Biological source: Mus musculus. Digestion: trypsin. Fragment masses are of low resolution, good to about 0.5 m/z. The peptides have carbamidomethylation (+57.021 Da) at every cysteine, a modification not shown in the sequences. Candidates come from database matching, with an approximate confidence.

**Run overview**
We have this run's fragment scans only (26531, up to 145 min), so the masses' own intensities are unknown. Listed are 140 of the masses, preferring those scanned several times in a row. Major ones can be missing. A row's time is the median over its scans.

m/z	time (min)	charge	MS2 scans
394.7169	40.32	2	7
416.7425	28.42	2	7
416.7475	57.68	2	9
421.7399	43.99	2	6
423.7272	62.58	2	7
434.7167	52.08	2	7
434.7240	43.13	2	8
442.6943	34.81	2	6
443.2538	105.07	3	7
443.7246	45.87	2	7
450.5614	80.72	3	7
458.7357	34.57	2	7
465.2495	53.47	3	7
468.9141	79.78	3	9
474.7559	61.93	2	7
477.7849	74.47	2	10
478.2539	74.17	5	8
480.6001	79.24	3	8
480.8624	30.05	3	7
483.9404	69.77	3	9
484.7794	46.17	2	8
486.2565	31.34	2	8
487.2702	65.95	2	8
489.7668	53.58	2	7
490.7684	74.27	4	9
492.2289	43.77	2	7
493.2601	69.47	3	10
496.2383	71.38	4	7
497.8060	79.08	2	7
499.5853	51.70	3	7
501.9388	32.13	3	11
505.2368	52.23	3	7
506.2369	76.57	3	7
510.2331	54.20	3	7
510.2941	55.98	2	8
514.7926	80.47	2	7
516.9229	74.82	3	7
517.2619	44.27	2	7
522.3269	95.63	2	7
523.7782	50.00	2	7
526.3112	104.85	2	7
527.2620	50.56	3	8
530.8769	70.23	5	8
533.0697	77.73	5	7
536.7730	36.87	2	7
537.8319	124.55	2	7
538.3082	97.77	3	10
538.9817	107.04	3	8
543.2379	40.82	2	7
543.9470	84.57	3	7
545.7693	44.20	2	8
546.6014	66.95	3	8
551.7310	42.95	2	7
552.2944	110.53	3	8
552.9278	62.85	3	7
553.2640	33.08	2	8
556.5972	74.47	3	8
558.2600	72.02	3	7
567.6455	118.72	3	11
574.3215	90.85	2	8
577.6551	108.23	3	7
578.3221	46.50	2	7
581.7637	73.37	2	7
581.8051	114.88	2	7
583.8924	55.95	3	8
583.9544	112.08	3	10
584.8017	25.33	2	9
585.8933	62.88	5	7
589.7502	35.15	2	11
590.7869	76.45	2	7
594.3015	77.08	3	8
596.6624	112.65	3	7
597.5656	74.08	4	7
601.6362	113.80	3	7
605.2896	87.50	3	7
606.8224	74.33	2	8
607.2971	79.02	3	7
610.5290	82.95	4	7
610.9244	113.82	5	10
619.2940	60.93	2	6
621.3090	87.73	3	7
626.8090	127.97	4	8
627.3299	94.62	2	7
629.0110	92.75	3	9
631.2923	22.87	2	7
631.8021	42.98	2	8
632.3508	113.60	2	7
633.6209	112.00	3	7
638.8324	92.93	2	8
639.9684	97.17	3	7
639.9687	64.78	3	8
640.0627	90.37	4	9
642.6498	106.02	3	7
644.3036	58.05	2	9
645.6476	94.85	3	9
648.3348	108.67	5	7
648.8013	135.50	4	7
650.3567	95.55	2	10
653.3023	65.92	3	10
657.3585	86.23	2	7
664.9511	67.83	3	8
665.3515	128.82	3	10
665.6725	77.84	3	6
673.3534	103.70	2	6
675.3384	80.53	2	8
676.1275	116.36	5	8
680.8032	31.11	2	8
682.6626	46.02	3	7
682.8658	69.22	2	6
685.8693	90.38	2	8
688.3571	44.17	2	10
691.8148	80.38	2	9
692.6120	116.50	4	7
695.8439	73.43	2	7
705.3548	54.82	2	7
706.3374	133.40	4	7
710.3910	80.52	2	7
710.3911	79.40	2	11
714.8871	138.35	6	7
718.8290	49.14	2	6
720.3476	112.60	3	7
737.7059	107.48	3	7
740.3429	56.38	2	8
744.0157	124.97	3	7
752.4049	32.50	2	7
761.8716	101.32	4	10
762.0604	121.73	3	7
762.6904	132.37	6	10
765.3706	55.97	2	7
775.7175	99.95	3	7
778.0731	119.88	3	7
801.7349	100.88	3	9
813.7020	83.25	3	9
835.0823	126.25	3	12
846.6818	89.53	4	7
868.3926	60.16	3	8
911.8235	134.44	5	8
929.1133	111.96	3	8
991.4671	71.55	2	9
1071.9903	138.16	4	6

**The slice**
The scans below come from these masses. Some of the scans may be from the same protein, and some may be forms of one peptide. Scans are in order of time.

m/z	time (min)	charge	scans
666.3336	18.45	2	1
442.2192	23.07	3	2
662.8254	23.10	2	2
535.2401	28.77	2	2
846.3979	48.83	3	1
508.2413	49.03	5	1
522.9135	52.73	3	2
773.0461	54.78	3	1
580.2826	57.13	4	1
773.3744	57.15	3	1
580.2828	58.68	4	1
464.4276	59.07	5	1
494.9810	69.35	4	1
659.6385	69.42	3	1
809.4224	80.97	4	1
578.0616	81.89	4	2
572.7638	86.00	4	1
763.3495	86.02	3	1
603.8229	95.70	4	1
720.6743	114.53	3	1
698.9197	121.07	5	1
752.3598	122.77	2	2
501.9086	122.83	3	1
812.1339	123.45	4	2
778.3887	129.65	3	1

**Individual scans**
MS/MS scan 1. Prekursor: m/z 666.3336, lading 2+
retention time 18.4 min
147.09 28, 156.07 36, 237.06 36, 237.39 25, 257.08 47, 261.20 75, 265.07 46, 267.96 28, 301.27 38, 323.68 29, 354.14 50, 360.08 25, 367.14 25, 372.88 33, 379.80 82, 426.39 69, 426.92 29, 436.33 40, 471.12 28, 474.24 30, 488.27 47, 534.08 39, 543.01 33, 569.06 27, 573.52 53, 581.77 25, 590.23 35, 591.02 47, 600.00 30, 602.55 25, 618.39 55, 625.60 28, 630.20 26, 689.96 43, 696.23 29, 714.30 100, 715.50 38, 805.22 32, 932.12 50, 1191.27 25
Candidate: TYSEHPEKVNK, probability 0.99
Protein: Ceruloplasmin (Cp, Q61147)
Peaks accounted for: 147.09: y1; 237.06: a2; 261.20: y2; 265.07: b2; 360.08: y3; 426.39: y7(2+); 488.27: y4; 618.39: b5; 714.30: y6; 715.50: y6 M+1

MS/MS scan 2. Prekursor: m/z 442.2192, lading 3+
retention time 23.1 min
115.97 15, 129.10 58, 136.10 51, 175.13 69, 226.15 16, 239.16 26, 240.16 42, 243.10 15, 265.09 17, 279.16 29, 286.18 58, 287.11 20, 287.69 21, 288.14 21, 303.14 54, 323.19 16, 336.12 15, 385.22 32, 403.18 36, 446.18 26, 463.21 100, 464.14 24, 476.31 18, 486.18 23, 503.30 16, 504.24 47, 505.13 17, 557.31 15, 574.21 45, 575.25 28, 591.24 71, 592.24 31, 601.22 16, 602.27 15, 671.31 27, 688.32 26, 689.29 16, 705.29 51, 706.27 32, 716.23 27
Candidate: QKYTVNQCQR, probability 0.99
Protein: Ceruloplasmin (Cp, Q61147)
Peaks accounted for: 129.10: b2(2+); 136.10: immonium Y; 175.13: y1; 239.16: b2-H2O; 240.16: b2-NH3; 303.14: y2; 403.18: y6(2+) or b3-NH3; 446.18: y3-NH3; 463.21: y3; 464.14: y3 M+1; 504.24: b4-NH3; 505.13: b4-NH3 M+1; 591.24: y4; 592.24: y4 M+1; 705.29: y5

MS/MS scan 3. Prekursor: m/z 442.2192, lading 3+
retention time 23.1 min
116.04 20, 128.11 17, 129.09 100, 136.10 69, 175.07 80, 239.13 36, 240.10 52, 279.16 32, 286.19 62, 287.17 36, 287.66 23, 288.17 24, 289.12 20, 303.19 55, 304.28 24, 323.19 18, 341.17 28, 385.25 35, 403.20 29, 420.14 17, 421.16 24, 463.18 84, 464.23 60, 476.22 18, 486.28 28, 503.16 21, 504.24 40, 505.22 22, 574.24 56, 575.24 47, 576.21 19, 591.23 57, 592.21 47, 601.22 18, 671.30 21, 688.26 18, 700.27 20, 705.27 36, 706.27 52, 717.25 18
The same precursor as scan 2 and at about the same time. The peaks in common include that scan's b2(2+), y1, y2, y3, y4 and y5.
Candidate: QKYTVNQCQR, probability 0.99
Protein: Ceruloplasmin (Cp, Q61147)
Peaks accounted for: 129.09: b2(2+); 136.10: immonium Y; 175.07: y1; 239.13: b2-H2O; 240.10: b2-NH3; 303.19: y2; 420.14: b3; 463.18: y3; 504.24: b4-NH3; 591.23: y4; 688.26: y5-NH3; 705.27: y5

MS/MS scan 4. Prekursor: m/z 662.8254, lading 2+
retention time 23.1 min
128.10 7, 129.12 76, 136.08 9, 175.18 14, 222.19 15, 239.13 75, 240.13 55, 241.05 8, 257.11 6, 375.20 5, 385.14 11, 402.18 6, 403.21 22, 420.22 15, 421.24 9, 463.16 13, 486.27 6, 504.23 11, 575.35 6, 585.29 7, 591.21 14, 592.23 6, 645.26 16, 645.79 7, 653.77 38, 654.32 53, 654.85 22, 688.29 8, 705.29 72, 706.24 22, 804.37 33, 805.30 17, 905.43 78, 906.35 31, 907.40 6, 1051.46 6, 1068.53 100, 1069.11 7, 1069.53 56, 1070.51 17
The same neutral mass as scan 2, at another charge and at about the same time. The peaks in common include that scan's y1, y3, y4 and y5.
Candidate: QKYTVNQCQR, probability 0.99
Protein: Ceruloplasmin (Cp, Q61147)
Peaks accounted for: 136.08: immonium Y; 175.18: y1; 239.13: b2-H2O; 257.11: b2; 402.18: b3-H2O; 403.21: b3-NH3; 420.22: b3; 463.16: y3; 504.23: b4-NH3; 591.21: y4; 592.23: y4 M+1; 653.77: p-H2O(2+); 688.29: y5-NH3; 705.29: y5; 706.24: y5 M+1; 804.37: y6; 805.30: y6 M+1; 905.43: y7; 906.35: y7 M+1; 1051.46: y8-NH3; 1068.53: y8

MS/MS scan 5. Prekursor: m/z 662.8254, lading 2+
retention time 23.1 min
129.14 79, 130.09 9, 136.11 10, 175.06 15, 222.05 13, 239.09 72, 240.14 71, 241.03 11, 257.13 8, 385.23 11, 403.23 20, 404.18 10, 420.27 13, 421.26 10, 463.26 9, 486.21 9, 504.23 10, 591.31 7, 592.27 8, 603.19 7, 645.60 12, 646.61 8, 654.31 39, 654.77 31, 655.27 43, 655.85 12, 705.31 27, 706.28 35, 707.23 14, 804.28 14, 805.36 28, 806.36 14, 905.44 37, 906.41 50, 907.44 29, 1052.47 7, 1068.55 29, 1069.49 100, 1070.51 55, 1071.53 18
The same precursor as scan 4 and at about the same time. Shared peaks include that scan's b3, y1, y3, y4, y5, y6, y7 and y8.
Candidate: QKYTVNQCQR, probability 0.99
Protein: Ceruloplasmin (Cp, Q61147)
Peaks accounted for: 136.11: immonium Y; 175.06: y1; 239.09: b2-H2O; 257.13: b2; 403.23: b3-NH3; 420.27: b3; 463.26: y3; 504.23: b4-NH3; 591.31: y4; 603.19: b5-NH3; 654.31: p-H2O(2+); 654.77: p-NH3(2+); 705.31: y5; 804.28: y6; 905.44: y7; 1068.55: y8

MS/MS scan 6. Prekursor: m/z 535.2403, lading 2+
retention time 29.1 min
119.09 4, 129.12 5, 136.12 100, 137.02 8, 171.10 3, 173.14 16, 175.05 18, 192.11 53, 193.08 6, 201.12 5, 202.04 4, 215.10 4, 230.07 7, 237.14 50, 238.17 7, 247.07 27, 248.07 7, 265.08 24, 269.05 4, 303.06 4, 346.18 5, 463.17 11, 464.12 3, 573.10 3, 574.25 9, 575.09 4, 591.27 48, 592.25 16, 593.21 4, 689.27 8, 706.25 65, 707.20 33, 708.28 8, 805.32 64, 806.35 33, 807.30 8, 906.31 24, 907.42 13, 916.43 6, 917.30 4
Against scan 2, this peptide measures about 255.17 Da lighter. Recurring here: that scan's y1, y2, y3 and y4.
Candidate: YTVN(deam)QCQR, probability 0.80 or YTVNQ(deam)CQR, probability 0.10
Too few site-determining ions to place the modification firmly.
Protein: Ceruloplasmin (Cp, Q61147)
Peaks accounted for (best match): 175.05: y1; 237.14: a2; 247.07: b2-H2O; 265.08: b2; 303.06: y2; 346.18: b3-H2O; 463.17: y3; 464.12: y3 M+1; 574.25: y4-NH3; 575.09: y4-NH3 M+1; 591.27: y4; 592.25: y4 M+1; 689.27: y5-NH3; 706.25: y5; 707.20: y5 M+1; 805.32: y6; 806.35: y6 M+1; 906.31: y7; 907.42: y7 M+1

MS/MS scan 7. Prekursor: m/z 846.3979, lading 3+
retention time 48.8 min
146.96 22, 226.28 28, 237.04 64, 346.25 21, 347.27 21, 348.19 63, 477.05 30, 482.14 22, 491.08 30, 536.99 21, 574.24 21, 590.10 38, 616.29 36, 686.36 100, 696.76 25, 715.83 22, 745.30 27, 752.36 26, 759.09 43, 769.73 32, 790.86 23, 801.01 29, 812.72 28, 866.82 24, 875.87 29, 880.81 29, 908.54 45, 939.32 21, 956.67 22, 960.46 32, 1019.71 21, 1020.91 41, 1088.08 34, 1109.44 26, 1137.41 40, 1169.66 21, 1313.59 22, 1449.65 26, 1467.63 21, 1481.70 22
Candidate: TYSEHPEKVNKDNEEFLESNK, probability 0.90
Protein: Ceruloplasmin (Cp, Q61147)
Peaks accounted for: 146.96: y1; 237.04: a2; 348.19: y3; 477.05: y4 or b12(3+); 590.10: y5; 686.36: y17(3+); 812.72: y20(3+); 960.46: y16(2+); 1109.44: y9; 1137.41: y19(2+); 1313.59: b11; 1449.65: y12-NH3

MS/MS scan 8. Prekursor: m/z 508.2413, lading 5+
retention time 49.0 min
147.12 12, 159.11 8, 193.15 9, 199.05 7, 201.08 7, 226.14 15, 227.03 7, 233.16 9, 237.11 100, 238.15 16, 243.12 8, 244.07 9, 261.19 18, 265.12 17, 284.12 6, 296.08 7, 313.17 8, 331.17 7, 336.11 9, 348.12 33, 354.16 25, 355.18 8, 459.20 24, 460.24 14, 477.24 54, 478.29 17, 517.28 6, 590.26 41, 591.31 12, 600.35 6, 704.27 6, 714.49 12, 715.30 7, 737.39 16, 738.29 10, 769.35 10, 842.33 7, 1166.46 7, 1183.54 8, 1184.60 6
Same neutral mass as scan 7, in a different charge state and at about the same time. The peaks in common include that scan's y1, y3 and y5.
Candidate: TYSEHPEKVNKDNEEFLESNK, probability 0.90
Protein: Ceruloplasmin (Cp, Q61147)
Peaks accounted for: 147.12: y1; 237.11: a2; 243.12: y2-H2O; 244.07: y2-NH3; 261.19: y2; 265.12: b2; 331.17: y3-NH3; 348.12: y3; 459.20: y4-H2O; 477.24: y4; 478.29: y4 M+1; 590.26: y5; 591.31: y5 M+1; 600.35: b5-H2O; 737.39: y6

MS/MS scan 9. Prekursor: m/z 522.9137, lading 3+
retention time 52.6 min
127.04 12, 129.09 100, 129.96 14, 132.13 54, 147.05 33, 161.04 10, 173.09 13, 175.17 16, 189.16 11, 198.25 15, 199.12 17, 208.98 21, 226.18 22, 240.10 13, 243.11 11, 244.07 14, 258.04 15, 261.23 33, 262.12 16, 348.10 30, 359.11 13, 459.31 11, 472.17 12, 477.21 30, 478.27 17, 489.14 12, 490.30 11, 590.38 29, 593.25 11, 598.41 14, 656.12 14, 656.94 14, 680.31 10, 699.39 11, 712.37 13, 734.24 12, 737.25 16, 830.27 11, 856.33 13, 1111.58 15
Against scan 8, this peptide measures about 970.45 Da lighter. The peaks in common include scan 8's y1, y2, y3, y4, y5 and y6.
Candidate: VN(deam)KDNEEFLESNK, probability 0.65 or VNKDN(deam)EEFLESNK, probability 0.30
Too few site-determining ions to place the modification firmly.
Protein: Ceruloplasmin (Cp, Q61147)
Peaks accounted for (best match): 129.09: y1-H2O; 147.05: y1; 243.11: y2-H2O; 244.07: y2-NH3; 261.23: y2; 348.10: y3; 477.21: y4; 590.38: y5; 734.24: y12(2+); 737.25: y6; 830.27: b7

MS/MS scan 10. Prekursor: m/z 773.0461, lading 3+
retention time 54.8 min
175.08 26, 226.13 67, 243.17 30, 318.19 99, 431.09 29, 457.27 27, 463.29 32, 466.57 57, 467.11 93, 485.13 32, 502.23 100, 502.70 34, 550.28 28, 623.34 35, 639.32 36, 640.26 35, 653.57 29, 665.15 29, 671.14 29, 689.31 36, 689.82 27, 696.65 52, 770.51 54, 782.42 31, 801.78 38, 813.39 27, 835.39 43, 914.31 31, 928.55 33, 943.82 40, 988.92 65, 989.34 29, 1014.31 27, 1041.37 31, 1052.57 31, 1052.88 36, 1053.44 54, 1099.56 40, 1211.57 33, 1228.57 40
Candidate: VNKDNEEFLESNKMHAINGK, probability 0.99
Protein: Ceruloplasmin (Cp, Q61147)
Peaks accounted for: 318.19: y3; 431.09: y4; 457.27: b4; 502.23: y5; 550.28: y10(2+); 639.32: y6; 653.57: b11(2+); 671.14: y12(2+); 770.51: y7; 943.82: b16(2+); 988.92: y17(2+); 1052.88: y18(2+); 1099.56: y10; 1228.57: y11

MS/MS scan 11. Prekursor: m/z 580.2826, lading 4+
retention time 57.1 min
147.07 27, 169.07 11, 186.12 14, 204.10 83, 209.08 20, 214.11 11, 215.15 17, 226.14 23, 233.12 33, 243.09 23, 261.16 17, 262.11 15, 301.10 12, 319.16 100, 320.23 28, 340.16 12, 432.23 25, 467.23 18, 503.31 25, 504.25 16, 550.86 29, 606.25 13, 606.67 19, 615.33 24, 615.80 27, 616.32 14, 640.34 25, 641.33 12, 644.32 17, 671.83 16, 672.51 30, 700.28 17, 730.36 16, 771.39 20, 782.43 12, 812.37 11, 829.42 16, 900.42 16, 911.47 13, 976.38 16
Candidate: VNKDNEEFLESNKMHAIN(deam)GK, probability 0.99
Protein: Ceruloplasmin (Cp, Q61147)
Peaks accounted for: 147.07: y1; 186.12: a2 or y2-H2O; 204.10: y2; 214.11: b2; 319.16: y3; 432.23: y4; 503.31: y5; 550.86: y10(2+); 606.25: y11-H2O(2+) or b15(3+); 615.33: y11(2+); 640.34: y6; 641.33: y6 M+1; 644.32: b11-H2O(2+); 671.83: y12(2+); 700.28: b6; 771.39: y7; 812.37: b7-NH3; 829.42: b7; 976.38: b8

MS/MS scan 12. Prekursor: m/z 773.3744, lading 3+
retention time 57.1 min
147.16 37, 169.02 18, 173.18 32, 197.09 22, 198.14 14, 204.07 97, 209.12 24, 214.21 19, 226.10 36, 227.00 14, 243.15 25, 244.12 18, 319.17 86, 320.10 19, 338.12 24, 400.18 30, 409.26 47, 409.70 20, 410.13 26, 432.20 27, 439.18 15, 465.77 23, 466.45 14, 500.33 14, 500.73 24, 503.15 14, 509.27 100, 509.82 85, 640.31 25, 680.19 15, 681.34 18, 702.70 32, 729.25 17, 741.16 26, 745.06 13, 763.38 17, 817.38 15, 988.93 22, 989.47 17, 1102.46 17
The same neutral mass as scan 11, in a different charge state and at about the same time. Recurring here: scan 11's b2, y1, y2, y3, y4, y5 and y6.
Candidate: VNKDNEEFLESNKMHAIN(deam)GK, probability 0.90
Protein: Ceruloplasmin (Cp, Q61147)
Peaks accounted for: 147.16: y1; 197.09: b2-NH3; 204.07: y2; 214.21: b2; 319.17: y3; 432.20: y4; 439.18: b4-H2O; 503.15: y5; 640.31: y6; 702.70: y18(3+); 988.93: y17(2+)

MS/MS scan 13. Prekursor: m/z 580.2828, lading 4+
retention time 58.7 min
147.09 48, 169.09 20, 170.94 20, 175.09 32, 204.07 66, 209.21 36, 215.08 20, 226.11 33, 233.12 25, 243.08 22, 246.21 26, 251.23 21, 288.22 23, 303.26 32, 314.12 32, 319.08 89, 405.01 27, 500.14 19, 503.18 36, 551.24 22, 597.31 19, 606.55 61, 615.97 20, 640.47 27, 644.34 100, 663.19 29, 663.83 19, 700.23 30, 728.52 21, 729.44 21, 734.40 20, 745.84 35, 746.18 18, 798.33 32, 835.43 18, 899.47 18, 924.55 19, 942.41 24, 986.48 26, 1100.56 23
Same neutral mass as scan 12, at another charge, but 2 min later. The peaks in common include that scan's y1, y2, y3 and y5.
Candidate: VNKDNEEFLESNKMHAIN(deam)GK, probability 0.90
Protein: Ceruloplasmin (Cp, Q61147)
Peaks accounted for: 147.09: y1; 204.07: y2; 314.12: a3; 319.08: y3; 503.18: y5; 551.24: y10(2+); 644.34: b11-H2O(2+); 700.23: b6; 745.84: y13(2+); 899.47: y8; 1100.56: y10

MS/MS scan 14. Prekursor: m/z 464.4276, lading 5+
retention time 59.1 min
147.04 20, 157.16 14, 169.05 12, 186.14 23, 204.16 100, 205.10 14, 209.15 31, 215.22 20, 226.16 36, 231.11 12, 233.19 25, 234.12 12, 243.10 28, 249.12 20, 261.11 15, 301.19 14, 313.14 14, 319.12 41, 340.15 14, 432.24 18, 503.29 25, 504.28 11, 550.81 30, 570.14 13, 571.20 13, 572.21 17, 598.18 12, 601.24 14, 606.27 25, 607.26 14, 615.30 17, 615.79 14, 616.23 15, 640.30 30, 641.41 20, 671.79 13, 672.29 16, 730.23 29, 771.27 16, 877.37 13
The same neutral mass as scan 12, in a different charge state, but 2 min later. The peaks in common include scan 12's y1, y2, y3, y4, y5 and y6.
Candidate: VNKDNEEFLESNKMHAIN(deam)GK, probability 0.98
Protein: Ceruloplasmin (Cp, Q61147)
Peaks accounted for: 147.04: y1; 186.14: a2 or y2-H2O; 204.16: y2; 319.12: y3; 432.24: y4; 503.29: y5; 550.81: y10(2+); 571.20: b5; 606.27: y11-H2O(2+) or b15(3+); 615.30: y11(2+); 640.30: y6; 671.79: y12(2+); 771.27: y7

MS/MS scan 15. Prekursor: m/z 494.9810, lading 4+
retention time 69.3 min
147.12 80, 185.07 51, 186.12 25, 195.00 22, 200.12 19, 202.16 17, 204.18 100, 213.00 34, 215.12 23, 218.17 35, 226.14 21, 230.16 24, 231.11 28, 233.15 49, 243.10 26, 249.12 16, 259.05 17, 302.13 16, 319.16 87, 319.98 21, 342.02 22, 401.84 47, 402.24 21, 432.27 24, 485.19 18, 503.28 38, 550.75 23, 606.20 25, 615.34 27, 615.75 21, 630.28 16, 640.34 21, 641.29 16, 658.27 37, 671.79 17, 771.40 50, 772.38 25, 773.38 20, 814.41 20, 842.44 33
Relative to scan 11, this peptide measures about 341.21 Da lighter. Shared peaks include scan 11's y3, y4, y5, y6, y7, y10(2+), y11(2+) and y12(2+).
Candidate: DNEEFLESNKMHAIN(deam)GK, probability 0.99
Protein: Ceruloplasmin (Cp, Q61147)
Peaks accounted for: 147.12: y1; 202.16: a2; 204.18: y2; 230.16: b2; 302.13: y3-NH3; 319.16: y3; 342.02: b3-NH3; 432.27: y4; 485.19: y5-H2O; 503.28: y5; 550.75: y10(2+); 615.34: y11(2+); 640.34: y6; 671.79: y12(2+); 771.40: y7; 772.38: y7 M+1

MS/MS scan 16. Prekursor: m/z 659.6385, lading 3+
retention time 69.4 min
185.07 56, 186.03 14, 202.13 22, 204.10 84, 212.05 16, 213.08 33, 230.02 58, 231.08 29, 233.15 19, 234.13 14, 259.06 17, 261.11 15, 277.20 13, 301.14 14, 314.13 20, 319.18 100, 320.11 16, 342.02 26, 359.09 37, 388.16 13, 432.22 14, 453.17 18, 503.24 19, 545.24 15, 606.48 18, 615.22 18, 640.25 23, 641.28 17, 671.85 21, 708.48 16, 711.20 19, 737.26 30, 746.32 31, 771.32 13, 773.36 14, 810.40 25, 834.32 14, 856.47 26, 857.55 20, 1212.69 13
Same neutral mass as scan 15, at another charge and at about the same time. Recurring here: scan 15's y2, y3, y4, y5, y6, y7, y11(2+) and y12(2+).
Candidate: DNEEFLESNKMHAIN(deam)GK, probability 0.98
Protein: Ceruloplasmin (Cp, Q61147)
Peaks accounted for: 202.13: a2; 204.10: y2; 212.05: b2-H2O; 213.08: b2-NH3; 230.02: b2; 301.14: y3-H2O; 319.18: y3; 342.02: b3-NH3; 359.09: b3; 432.22: y4; 503.24: y5; 606.48: y11-H2O(2+); 615.22: y11(2+); 640.25: y6; 671.85: y12(2+); 771.32: y7; 773.36: b13(2+); 810.40: y14(2+)

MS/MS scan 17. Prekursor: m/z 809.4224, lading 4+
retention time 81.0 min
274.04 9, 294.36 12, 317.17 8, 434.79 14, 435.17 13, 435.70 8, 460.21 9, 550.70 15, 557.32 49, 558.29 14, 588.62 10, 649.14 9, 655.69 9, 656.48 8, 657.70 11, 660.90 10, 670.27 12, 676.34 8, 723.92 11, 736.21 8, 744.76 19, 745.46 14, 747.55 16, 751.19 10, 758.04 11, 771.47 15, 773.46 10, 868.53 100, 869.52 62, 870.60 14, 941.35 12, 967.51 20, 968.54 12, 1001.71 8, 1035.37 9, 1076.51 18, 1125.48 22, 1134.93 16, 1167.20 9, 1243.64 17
Candidate: NMATRPYSIHAHGVKTESSTVVPTLPGEVR, probability 0.90
Protein: Ceruloplasmin (Cp, Q61147)
Peaks accounted for: 317.17: b3; 434.79: y8(2+); 460.21: y4; 557.32: y5; 558.29: y5 M+1; 670.27: y6; 723.92: b20(3+); 771.47: y7; 868.53: y8; 869.52: y8 M+1; 967.51: y9; 968.54: y9 M+1; 1076.51: b20-NH3(2+) or b20-H2O(2+); 1134.93: b21(2+)

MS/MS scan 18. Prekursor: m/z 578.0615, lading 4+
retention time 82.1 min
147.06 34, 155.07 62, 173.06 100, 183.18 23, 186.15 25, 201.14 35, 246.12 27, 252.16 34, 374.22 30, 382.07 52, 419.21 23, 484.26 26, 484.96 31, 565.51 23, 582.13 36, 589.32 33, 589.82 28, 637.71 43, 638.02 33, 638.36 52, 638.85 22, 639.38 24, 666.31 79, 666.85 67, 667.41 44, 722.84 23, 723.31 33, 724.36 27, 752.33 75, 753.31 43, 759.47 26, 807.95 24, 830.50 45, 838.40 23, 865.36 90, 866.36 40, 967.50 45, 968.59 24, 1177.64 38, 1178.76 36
Candidate: AEDEHLGILGPPIHANVGDKVK, probability 0.99
Protein: Ceruloplasmin (Cp, Q61147)
Peaks accounted for: 147.06: y1; 173.06: a2; 201.14: b2; 246.12: y2; 374.22: y3; 484.26: y9(2+); 582.13: b5; 589.32: y11(2+); 638.36: y12(2+); 666.31: y13(2+); 723.31: y14(2+); 752.33: b7; 753.31: b7 M+1; 759.47: y7; 807.95: y16(2+); 830.50: y8; 865.36: b8; 866.36: b8 M+1; 967.50: y9; 1177.64: y11

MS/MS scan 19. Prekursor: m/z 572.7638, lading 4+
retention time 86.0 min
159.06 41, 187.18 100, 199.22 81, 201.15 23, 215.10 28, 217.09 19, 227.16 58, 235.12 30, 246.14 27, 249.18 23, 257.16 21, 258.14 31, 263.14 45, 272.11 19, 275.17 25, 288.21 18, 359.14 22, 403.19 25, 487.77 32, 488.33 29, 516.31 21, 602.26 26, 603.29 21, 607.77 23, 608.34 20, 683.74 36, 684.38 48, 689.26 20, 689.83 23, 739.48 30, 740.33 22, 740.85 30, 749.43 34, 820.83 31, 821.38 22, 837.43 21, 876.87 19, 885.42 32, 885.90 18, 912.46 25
Candidate: GTFDVECLTTDHYTGGMKQK, probability 0.90
Protein: Ceruloplasmin (Cp, Q61147)
Peaks accounted for: 159.06: b2; 257.16: y2-H2O; 258.14: y2-NH3; 275.17: y2; 288.21: b3-H2O; 403.19: y3 or b4-H2O; 516.31: y4-H2O; 683.74: y12(2+); 689.26: b12(2+); 740.85: y13(2+); 749.43: y7; 820.83: b14(2+) or y14(2+); 912.46: y8

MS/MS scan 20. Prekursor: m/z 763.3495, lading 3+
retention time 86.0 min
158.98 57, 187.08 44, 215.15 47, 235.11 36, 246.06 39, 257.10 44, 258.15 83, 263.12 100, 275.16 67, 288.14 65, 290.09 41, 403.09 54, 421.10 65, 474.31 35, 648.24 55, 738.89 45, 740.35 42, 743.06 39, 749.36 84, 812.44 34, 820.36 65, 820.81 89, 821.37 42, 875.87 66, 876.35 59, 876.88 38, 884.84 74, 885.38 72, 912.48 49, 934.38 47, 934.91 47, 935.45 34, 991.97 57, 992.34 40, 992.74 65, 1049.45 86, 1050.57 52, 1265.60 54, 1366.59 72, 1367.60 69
The same neutral mass as scan 19, in a different charge state and at about the same time. Shared peaks include that scan's b2, y2, y7, y8 and y13(2+).
Candidate: GTFDVECLTTDHYTGGMKQK, probability 0.99
Protein: Ceruloplasmin (Cp, Q61147)
Peaks accounted for: 158.98: b2; 257.10: y2-H2O; 275.16: y2; 403.09: y3 or b4-H2O; 421.10: b4; 648.24: y6; 740.35: y13(2+); 749.36: y7; 820.36: y14(2+); 884.84: y15(2+); 912.48: y8; 934.38: y16(2+); 991.97: y17(2+); 1049.45: y9; 1050.57: y9 M+1; 1265.60: y11; 1366.59: y12; 1367.60: y12 M+1

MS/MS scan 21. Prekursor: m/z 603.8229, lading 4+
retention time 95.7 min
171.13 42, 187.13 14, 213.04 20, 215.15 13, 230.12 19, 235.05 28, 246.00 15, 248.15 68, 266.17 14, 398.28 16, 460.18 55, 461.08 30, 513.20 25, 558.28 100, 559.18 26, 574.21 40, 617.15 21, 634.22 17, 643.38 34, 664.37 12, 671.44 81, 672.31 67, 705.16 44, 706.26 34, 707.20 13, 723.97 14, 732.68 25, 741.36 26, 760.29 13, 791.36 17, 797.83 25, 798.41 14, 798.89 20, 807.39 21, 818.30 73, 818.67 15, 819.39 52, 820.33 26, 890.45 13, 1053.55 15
Candidate: RDTANLFPHKSLTLLMNPDTK, probability 0.99
Protein: Ceruloplasmin (Cp, Q61147)
Peaks accounted for: 187.13: b3(2+); 230.12: y2-H2O; 248.15: y2; 460.18: y4; 558.28: b5; 559.18: b5 M+1; 574.21: y5; 617.15: y11(2+); 634.22: b11(2+); 671.44: b6; 705.16: y6; 732.68: b13-H2O(2+) or b13-NH3(2+); 741.36: b13(2+); 797.83: y14(2+) or b14(2+); 818.30: y7 or b7

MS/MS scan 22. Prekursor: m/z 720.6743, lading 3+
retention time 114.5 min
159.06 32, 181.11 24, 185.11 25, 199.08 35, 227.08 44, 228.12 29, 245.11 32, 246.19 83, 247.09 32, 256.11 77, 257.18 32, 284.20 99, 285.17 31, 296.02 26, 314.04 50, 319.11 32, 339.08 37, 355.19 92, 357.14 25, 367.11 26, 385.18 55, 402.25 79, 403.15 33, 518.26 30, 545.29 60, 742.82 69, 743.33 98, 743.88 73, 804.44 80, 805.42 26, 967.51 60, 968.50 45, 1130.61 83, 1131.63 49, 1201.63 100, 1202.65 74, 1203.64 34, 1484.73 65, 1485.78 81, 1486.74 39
Candidate: EDSACIPWAYYSTVDRVK, probability 0.99
Protein: Ceruloplasmin (Cp, Q61147)
Peaks accounted for: 159.06: immonium W; 227.08: b2-H2O; 245.11: b2; 246.19: y2; 402.25: y3; 743.33: y12(2+); 804.44: y7; 805.42: y7 M+1; 967.51: y8; 968.50: y8 M+1; 1130.61: y9; 1131.63: y9 M+1; 1201.63: y10; 1202.65: y10 M+1; 1484.73: y12

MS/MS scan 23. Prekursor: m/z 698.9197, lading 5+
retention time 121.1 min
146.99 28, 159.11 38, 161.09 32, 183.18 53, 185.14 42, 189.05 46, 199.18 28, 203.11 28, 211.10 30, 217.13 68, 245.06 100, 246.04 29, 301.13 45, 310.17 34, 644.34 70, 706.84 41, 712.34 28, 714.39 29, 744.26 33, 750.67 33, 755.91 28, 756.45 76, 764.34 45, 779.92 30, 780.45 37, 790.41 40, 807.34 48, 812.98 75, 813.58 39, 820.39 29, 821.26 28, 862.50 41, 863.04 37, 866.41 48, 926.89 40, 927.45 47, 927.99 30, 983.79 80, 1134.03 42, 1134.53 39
Candidate: DEVNWYVMGMGNEIDLHTVHFHGHSFQYK, probability 0.90
Protein: Ceruloplasmin (Cp, Q61147)
Peaks accounted for: 146.99: y1; 159.11: immonium W; 217.13: a2; 245.06: b2; 310.17: y2; 644.34: b5 or y10(2+); 807.34: b6; 862.50: y22(3+); 866.41: y7; 926.89: y15(2+); 983.79: y16(2+); 1134.03: y19(2+)

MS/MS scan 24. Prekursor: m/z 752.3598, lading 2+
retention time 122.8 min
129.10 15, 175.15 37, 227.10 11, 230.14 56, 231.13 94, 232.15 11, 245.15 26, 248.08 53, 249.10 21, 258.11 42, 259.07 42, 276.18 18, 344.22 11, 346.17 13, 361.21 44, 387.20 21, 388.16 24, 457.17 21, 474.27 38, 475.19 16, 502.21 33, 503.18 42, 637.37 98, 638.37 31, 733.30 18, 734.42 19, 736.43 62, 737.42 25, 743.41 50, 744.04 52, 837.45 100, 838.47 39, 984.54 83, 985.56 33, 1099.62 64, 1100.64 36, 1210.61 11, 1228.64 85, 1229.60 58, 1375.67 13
Candidate: QFEDFTVYLGER, probability 0.99
Protein: Ceruloplasmin (Cp, Q61147)
Peaks accounted for: 175.15: y1; 248.08: a2; 258.11: b2-H2O; 276.18: b2; 344.22: y3-NH3; 361.21: y3; 387.20: b3-H2O; 388.16: b3-NH3; 474.27: y4; 475.19: y4 M+1; 502.21: b4-H2O; 503.18: b4-NH3; 637.37: y5; 638.37: y5 M+1; 736.43: y6; 737.42: y6 M+1; 743.41: p-H2O(2+); 837.45: y7; 838.47: y7 M+1; 984.54: y8; 985.56: y8 M+1; 1099.62: y9; 1100.64: y9 M+1; 1210.61: y10-H2O; 1228.64: y10; 1229.60: y10 M+1; 1375.67: y11

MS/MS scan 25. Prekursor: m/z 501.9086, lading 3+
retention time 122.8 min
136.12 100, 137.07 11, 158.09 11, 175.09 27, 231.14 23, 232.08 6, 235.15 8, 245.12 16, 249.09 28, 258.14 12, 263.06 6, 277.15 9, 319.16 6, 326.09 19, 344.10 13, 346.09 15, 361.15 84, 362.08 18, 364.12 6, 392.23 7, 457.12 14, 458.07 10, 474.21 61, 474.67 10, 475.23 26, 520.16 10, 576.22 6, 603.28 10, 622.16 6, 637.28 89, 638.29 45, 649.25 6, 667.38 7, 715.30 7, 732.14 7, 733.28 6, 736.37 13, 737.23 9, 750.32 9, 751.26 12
The same neutral mass as scan 24, in a different charge state and at about the same time. Shared peaks include that scan's y1, y3, y4, y5 and y6.
Candidate: QFEDFTVYLGER, probability 0.99
Protein: Ceruloplasmin (Cp, Q61147)
Peaks accounted for: 136.12: immonium Y; 158.09: y1-NH3; 175.09: y1; 258.14: b2-H2O; 319.16: y5(2+); 344.10: y3-NH3; 361.15: y3; 362.08: y3 M+1; 474.21: y4; 520.16: b4; 637.28: y5; 638.29: y5 M+1; 649.25: b5-H2O; 667.38: b5; 736.37: y6; 750.32: b6-H2O; 751.26: b6-NH3

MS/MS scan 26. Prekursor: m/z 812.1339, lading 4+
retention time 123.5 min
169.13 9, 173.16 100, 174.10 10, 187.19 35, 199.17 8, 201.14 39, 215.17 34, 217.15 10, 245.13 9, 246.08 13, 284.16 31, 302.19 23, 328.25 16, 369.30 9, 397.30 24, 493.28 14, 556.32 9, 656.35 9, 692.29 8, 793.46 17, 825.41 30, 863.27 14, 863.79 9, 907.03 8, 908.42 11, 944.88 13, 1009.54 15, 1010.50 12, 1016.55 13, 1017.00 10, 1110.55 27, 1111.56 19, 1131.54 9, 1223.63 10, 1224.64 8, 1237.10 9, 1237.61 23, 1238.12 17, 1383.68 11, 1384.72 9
Candidate: SLTLLMNPDTKGTFDVECLTTDHYTGGMK, probability 0.99
Protein: Ceruloplasmin (Cp, Q61147)
Peaks accounted for: 173.16: a2; 199.17: b4-H2O(2+); 201.14: b2; 284.16: b3-H2O; 302.19: b3; 397.30: b4-H2O or y7(2+); 493.28: y5; 656.35: y6; 692.29: y12(2+); 793.46: y7; 825.41: y22(3+); 907.03: y24(3+); 908.42: y8; 1009.54: y9; 1010.50: y9 M+1; 1016.55: y18(2+); 1110.55: y10; 1111.56: y10 M+1; 1223.63: y11; 1224.64: y11 M+1; 1237.10: y22(2+); 1383.68: y12; 1384.72: y12 M+1

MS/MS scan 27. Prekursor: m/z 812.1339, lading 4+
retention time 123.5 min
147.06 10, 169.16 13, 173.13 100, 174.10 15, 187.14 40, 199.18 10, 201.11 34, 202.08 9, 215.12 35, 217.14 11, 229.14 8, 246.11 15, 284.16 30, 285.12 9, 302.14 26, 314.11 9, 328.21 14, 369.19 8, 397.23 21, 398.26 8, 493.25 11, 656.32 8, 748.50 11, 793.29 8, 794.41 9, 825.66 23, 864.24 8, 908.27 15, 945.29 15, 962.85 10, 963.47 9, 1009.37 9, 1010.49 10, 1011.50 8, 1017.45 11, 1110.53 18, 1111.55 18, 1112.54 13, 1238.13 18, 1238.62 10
The same precursor as scan 26 and at about the same time. Shared peaks include that scan's b2, b3, y5, y6, y7, y8, y9 and y10.
Candidate: SLTLLMNPDTKGTFDVECLTTDHYTGGMK, probability 0.90
Protein: Ceruloplasmin (Cp, Q61147)
Peaks accounted for: 147.06: y1; 173.13: a2; 201.11: b2; 284.16: b3-H2O; 302.14: b3; 397.23: b4-H2O or y7(2+); 493.25: y5; 656.32: y6; 793.29: y7; 908.27: y8; 1009.37: y9; 1110.53: y10

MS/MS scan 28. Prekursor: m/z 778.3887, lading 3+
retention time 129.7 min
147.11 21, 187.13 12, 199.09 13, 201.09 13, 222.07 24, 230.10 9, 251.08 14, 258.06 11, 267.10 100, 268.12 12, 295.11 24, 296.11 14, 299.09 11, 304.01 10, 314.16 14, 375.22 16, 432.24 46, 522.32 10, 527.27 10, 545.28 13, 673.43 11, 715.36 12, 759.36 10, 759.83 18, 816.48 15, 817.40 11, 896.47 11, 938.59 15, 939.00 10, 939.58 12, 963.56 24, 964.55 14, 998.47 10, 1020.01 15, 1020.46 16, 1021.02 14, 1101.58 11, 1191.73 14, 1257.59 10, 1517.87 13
Candidate: MYYSGVDPTKDIFTGLIGPMK, probability 0.99
Protein: Ceruloplasmin (Cp, Q61147)
Peaks accounted for: 147.11: y1; 267.10: a2; 295.11: b2; 375.22: y3; 432.24: y4; 527.27: y5-H2O or b4-H2O; 545.28: y5 or b4; 715.36: y7; 759.36: b13(2+) or y14(2+); 816.48: y8; 938.59: y18(2+); 963.56: y9; 964.55: y9 M+1; 1101.58: y20(2+); 1191.73: y11; 1257.59: b11; 1517.87: y14

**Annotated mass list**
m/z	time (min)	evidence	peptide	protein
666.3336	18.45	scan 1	TYSEHPEKVNK	Cp
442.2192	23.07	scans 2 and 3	QKYTVNQCQR	Cp
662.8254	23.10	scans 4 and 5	QKYTVNQCQR	Cp
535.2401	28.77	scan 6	YTVN(deam)QCQR (site uncertain)	Cp
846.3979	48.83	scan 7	TYSEHPEKVNKDNEEFLESNK	Cp
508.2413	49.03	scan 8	TYSEHPEKVNKDNEEFLESNK	Cp
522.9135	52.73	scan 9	VN(deam)KDNEEFLESNK (site uncertain)	Cp
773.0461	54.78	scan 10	VNKDNEEFLESNKMHAINGK	Cp
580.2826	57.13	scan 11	VNKDNEEFLESNKMHAIN(deam)GK	Cp
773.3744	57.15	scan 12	VNKDNEEFLESNKMHAIN(deam)GK	Cp
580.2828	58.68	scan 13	VNKDNEEFLESNKMHAIN(deam)GK	Cp
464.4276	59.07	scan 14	VNKDNEEFLESNKMHAIN(deam)GK	Cp
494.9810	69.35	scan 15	DNEEFLESNKMHAIN(deam)GK	Cp
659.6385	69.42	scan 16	DNEEFLESNKMHAIN(deam)GK	Cp
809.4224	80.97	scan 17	NMATRPYSIHAHGVKTESSTVVPTLPGEVR	Cp
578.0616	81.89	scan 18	AEDEHLGILGPPIHANVGDKVK	Cp
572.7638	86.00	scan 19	GTFDVECLTTDHYTGGMKQK	Cp
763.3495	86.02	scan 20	GTFDVECLTTDHYTGGMKQK	Cp
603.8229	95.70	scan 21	RDTANLFPHKSLTLLMNPDTK	Cp
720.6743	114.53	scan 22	EDSACIPWAYYSTVDRVK	Cp
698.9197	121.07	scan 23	DEVNWYVMGMGNEIDLHTVHFHGHSFQYK	Cp
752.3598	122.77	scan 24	QFEDFTVYLGER	Cp
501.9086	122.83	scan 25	QFEDFTVYLGER	Cp
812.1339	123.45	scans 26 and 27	SLTLLMNPDTKGTFDVECLTTDHYTGGMK	Cp
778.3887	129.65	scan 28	MYYSGVDPTKDIFTGLIGPMK	Cp

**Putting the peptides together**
- Scans 1, 2, 3, 4, 5, 6, 7, 8, 9, 10, 11, 12, 13, 14, 15, 16, 17, 18, 19, 20, 21, 22, 23, 24, 25, 26, 27 and 28: 16 peptides of Ceruloplasmin (Cp, Q61147). These scans cover residues 533-553, 667-727, 795-816, 821-850, 865-882, 932-959 and 973-1001 of its 1061 residues.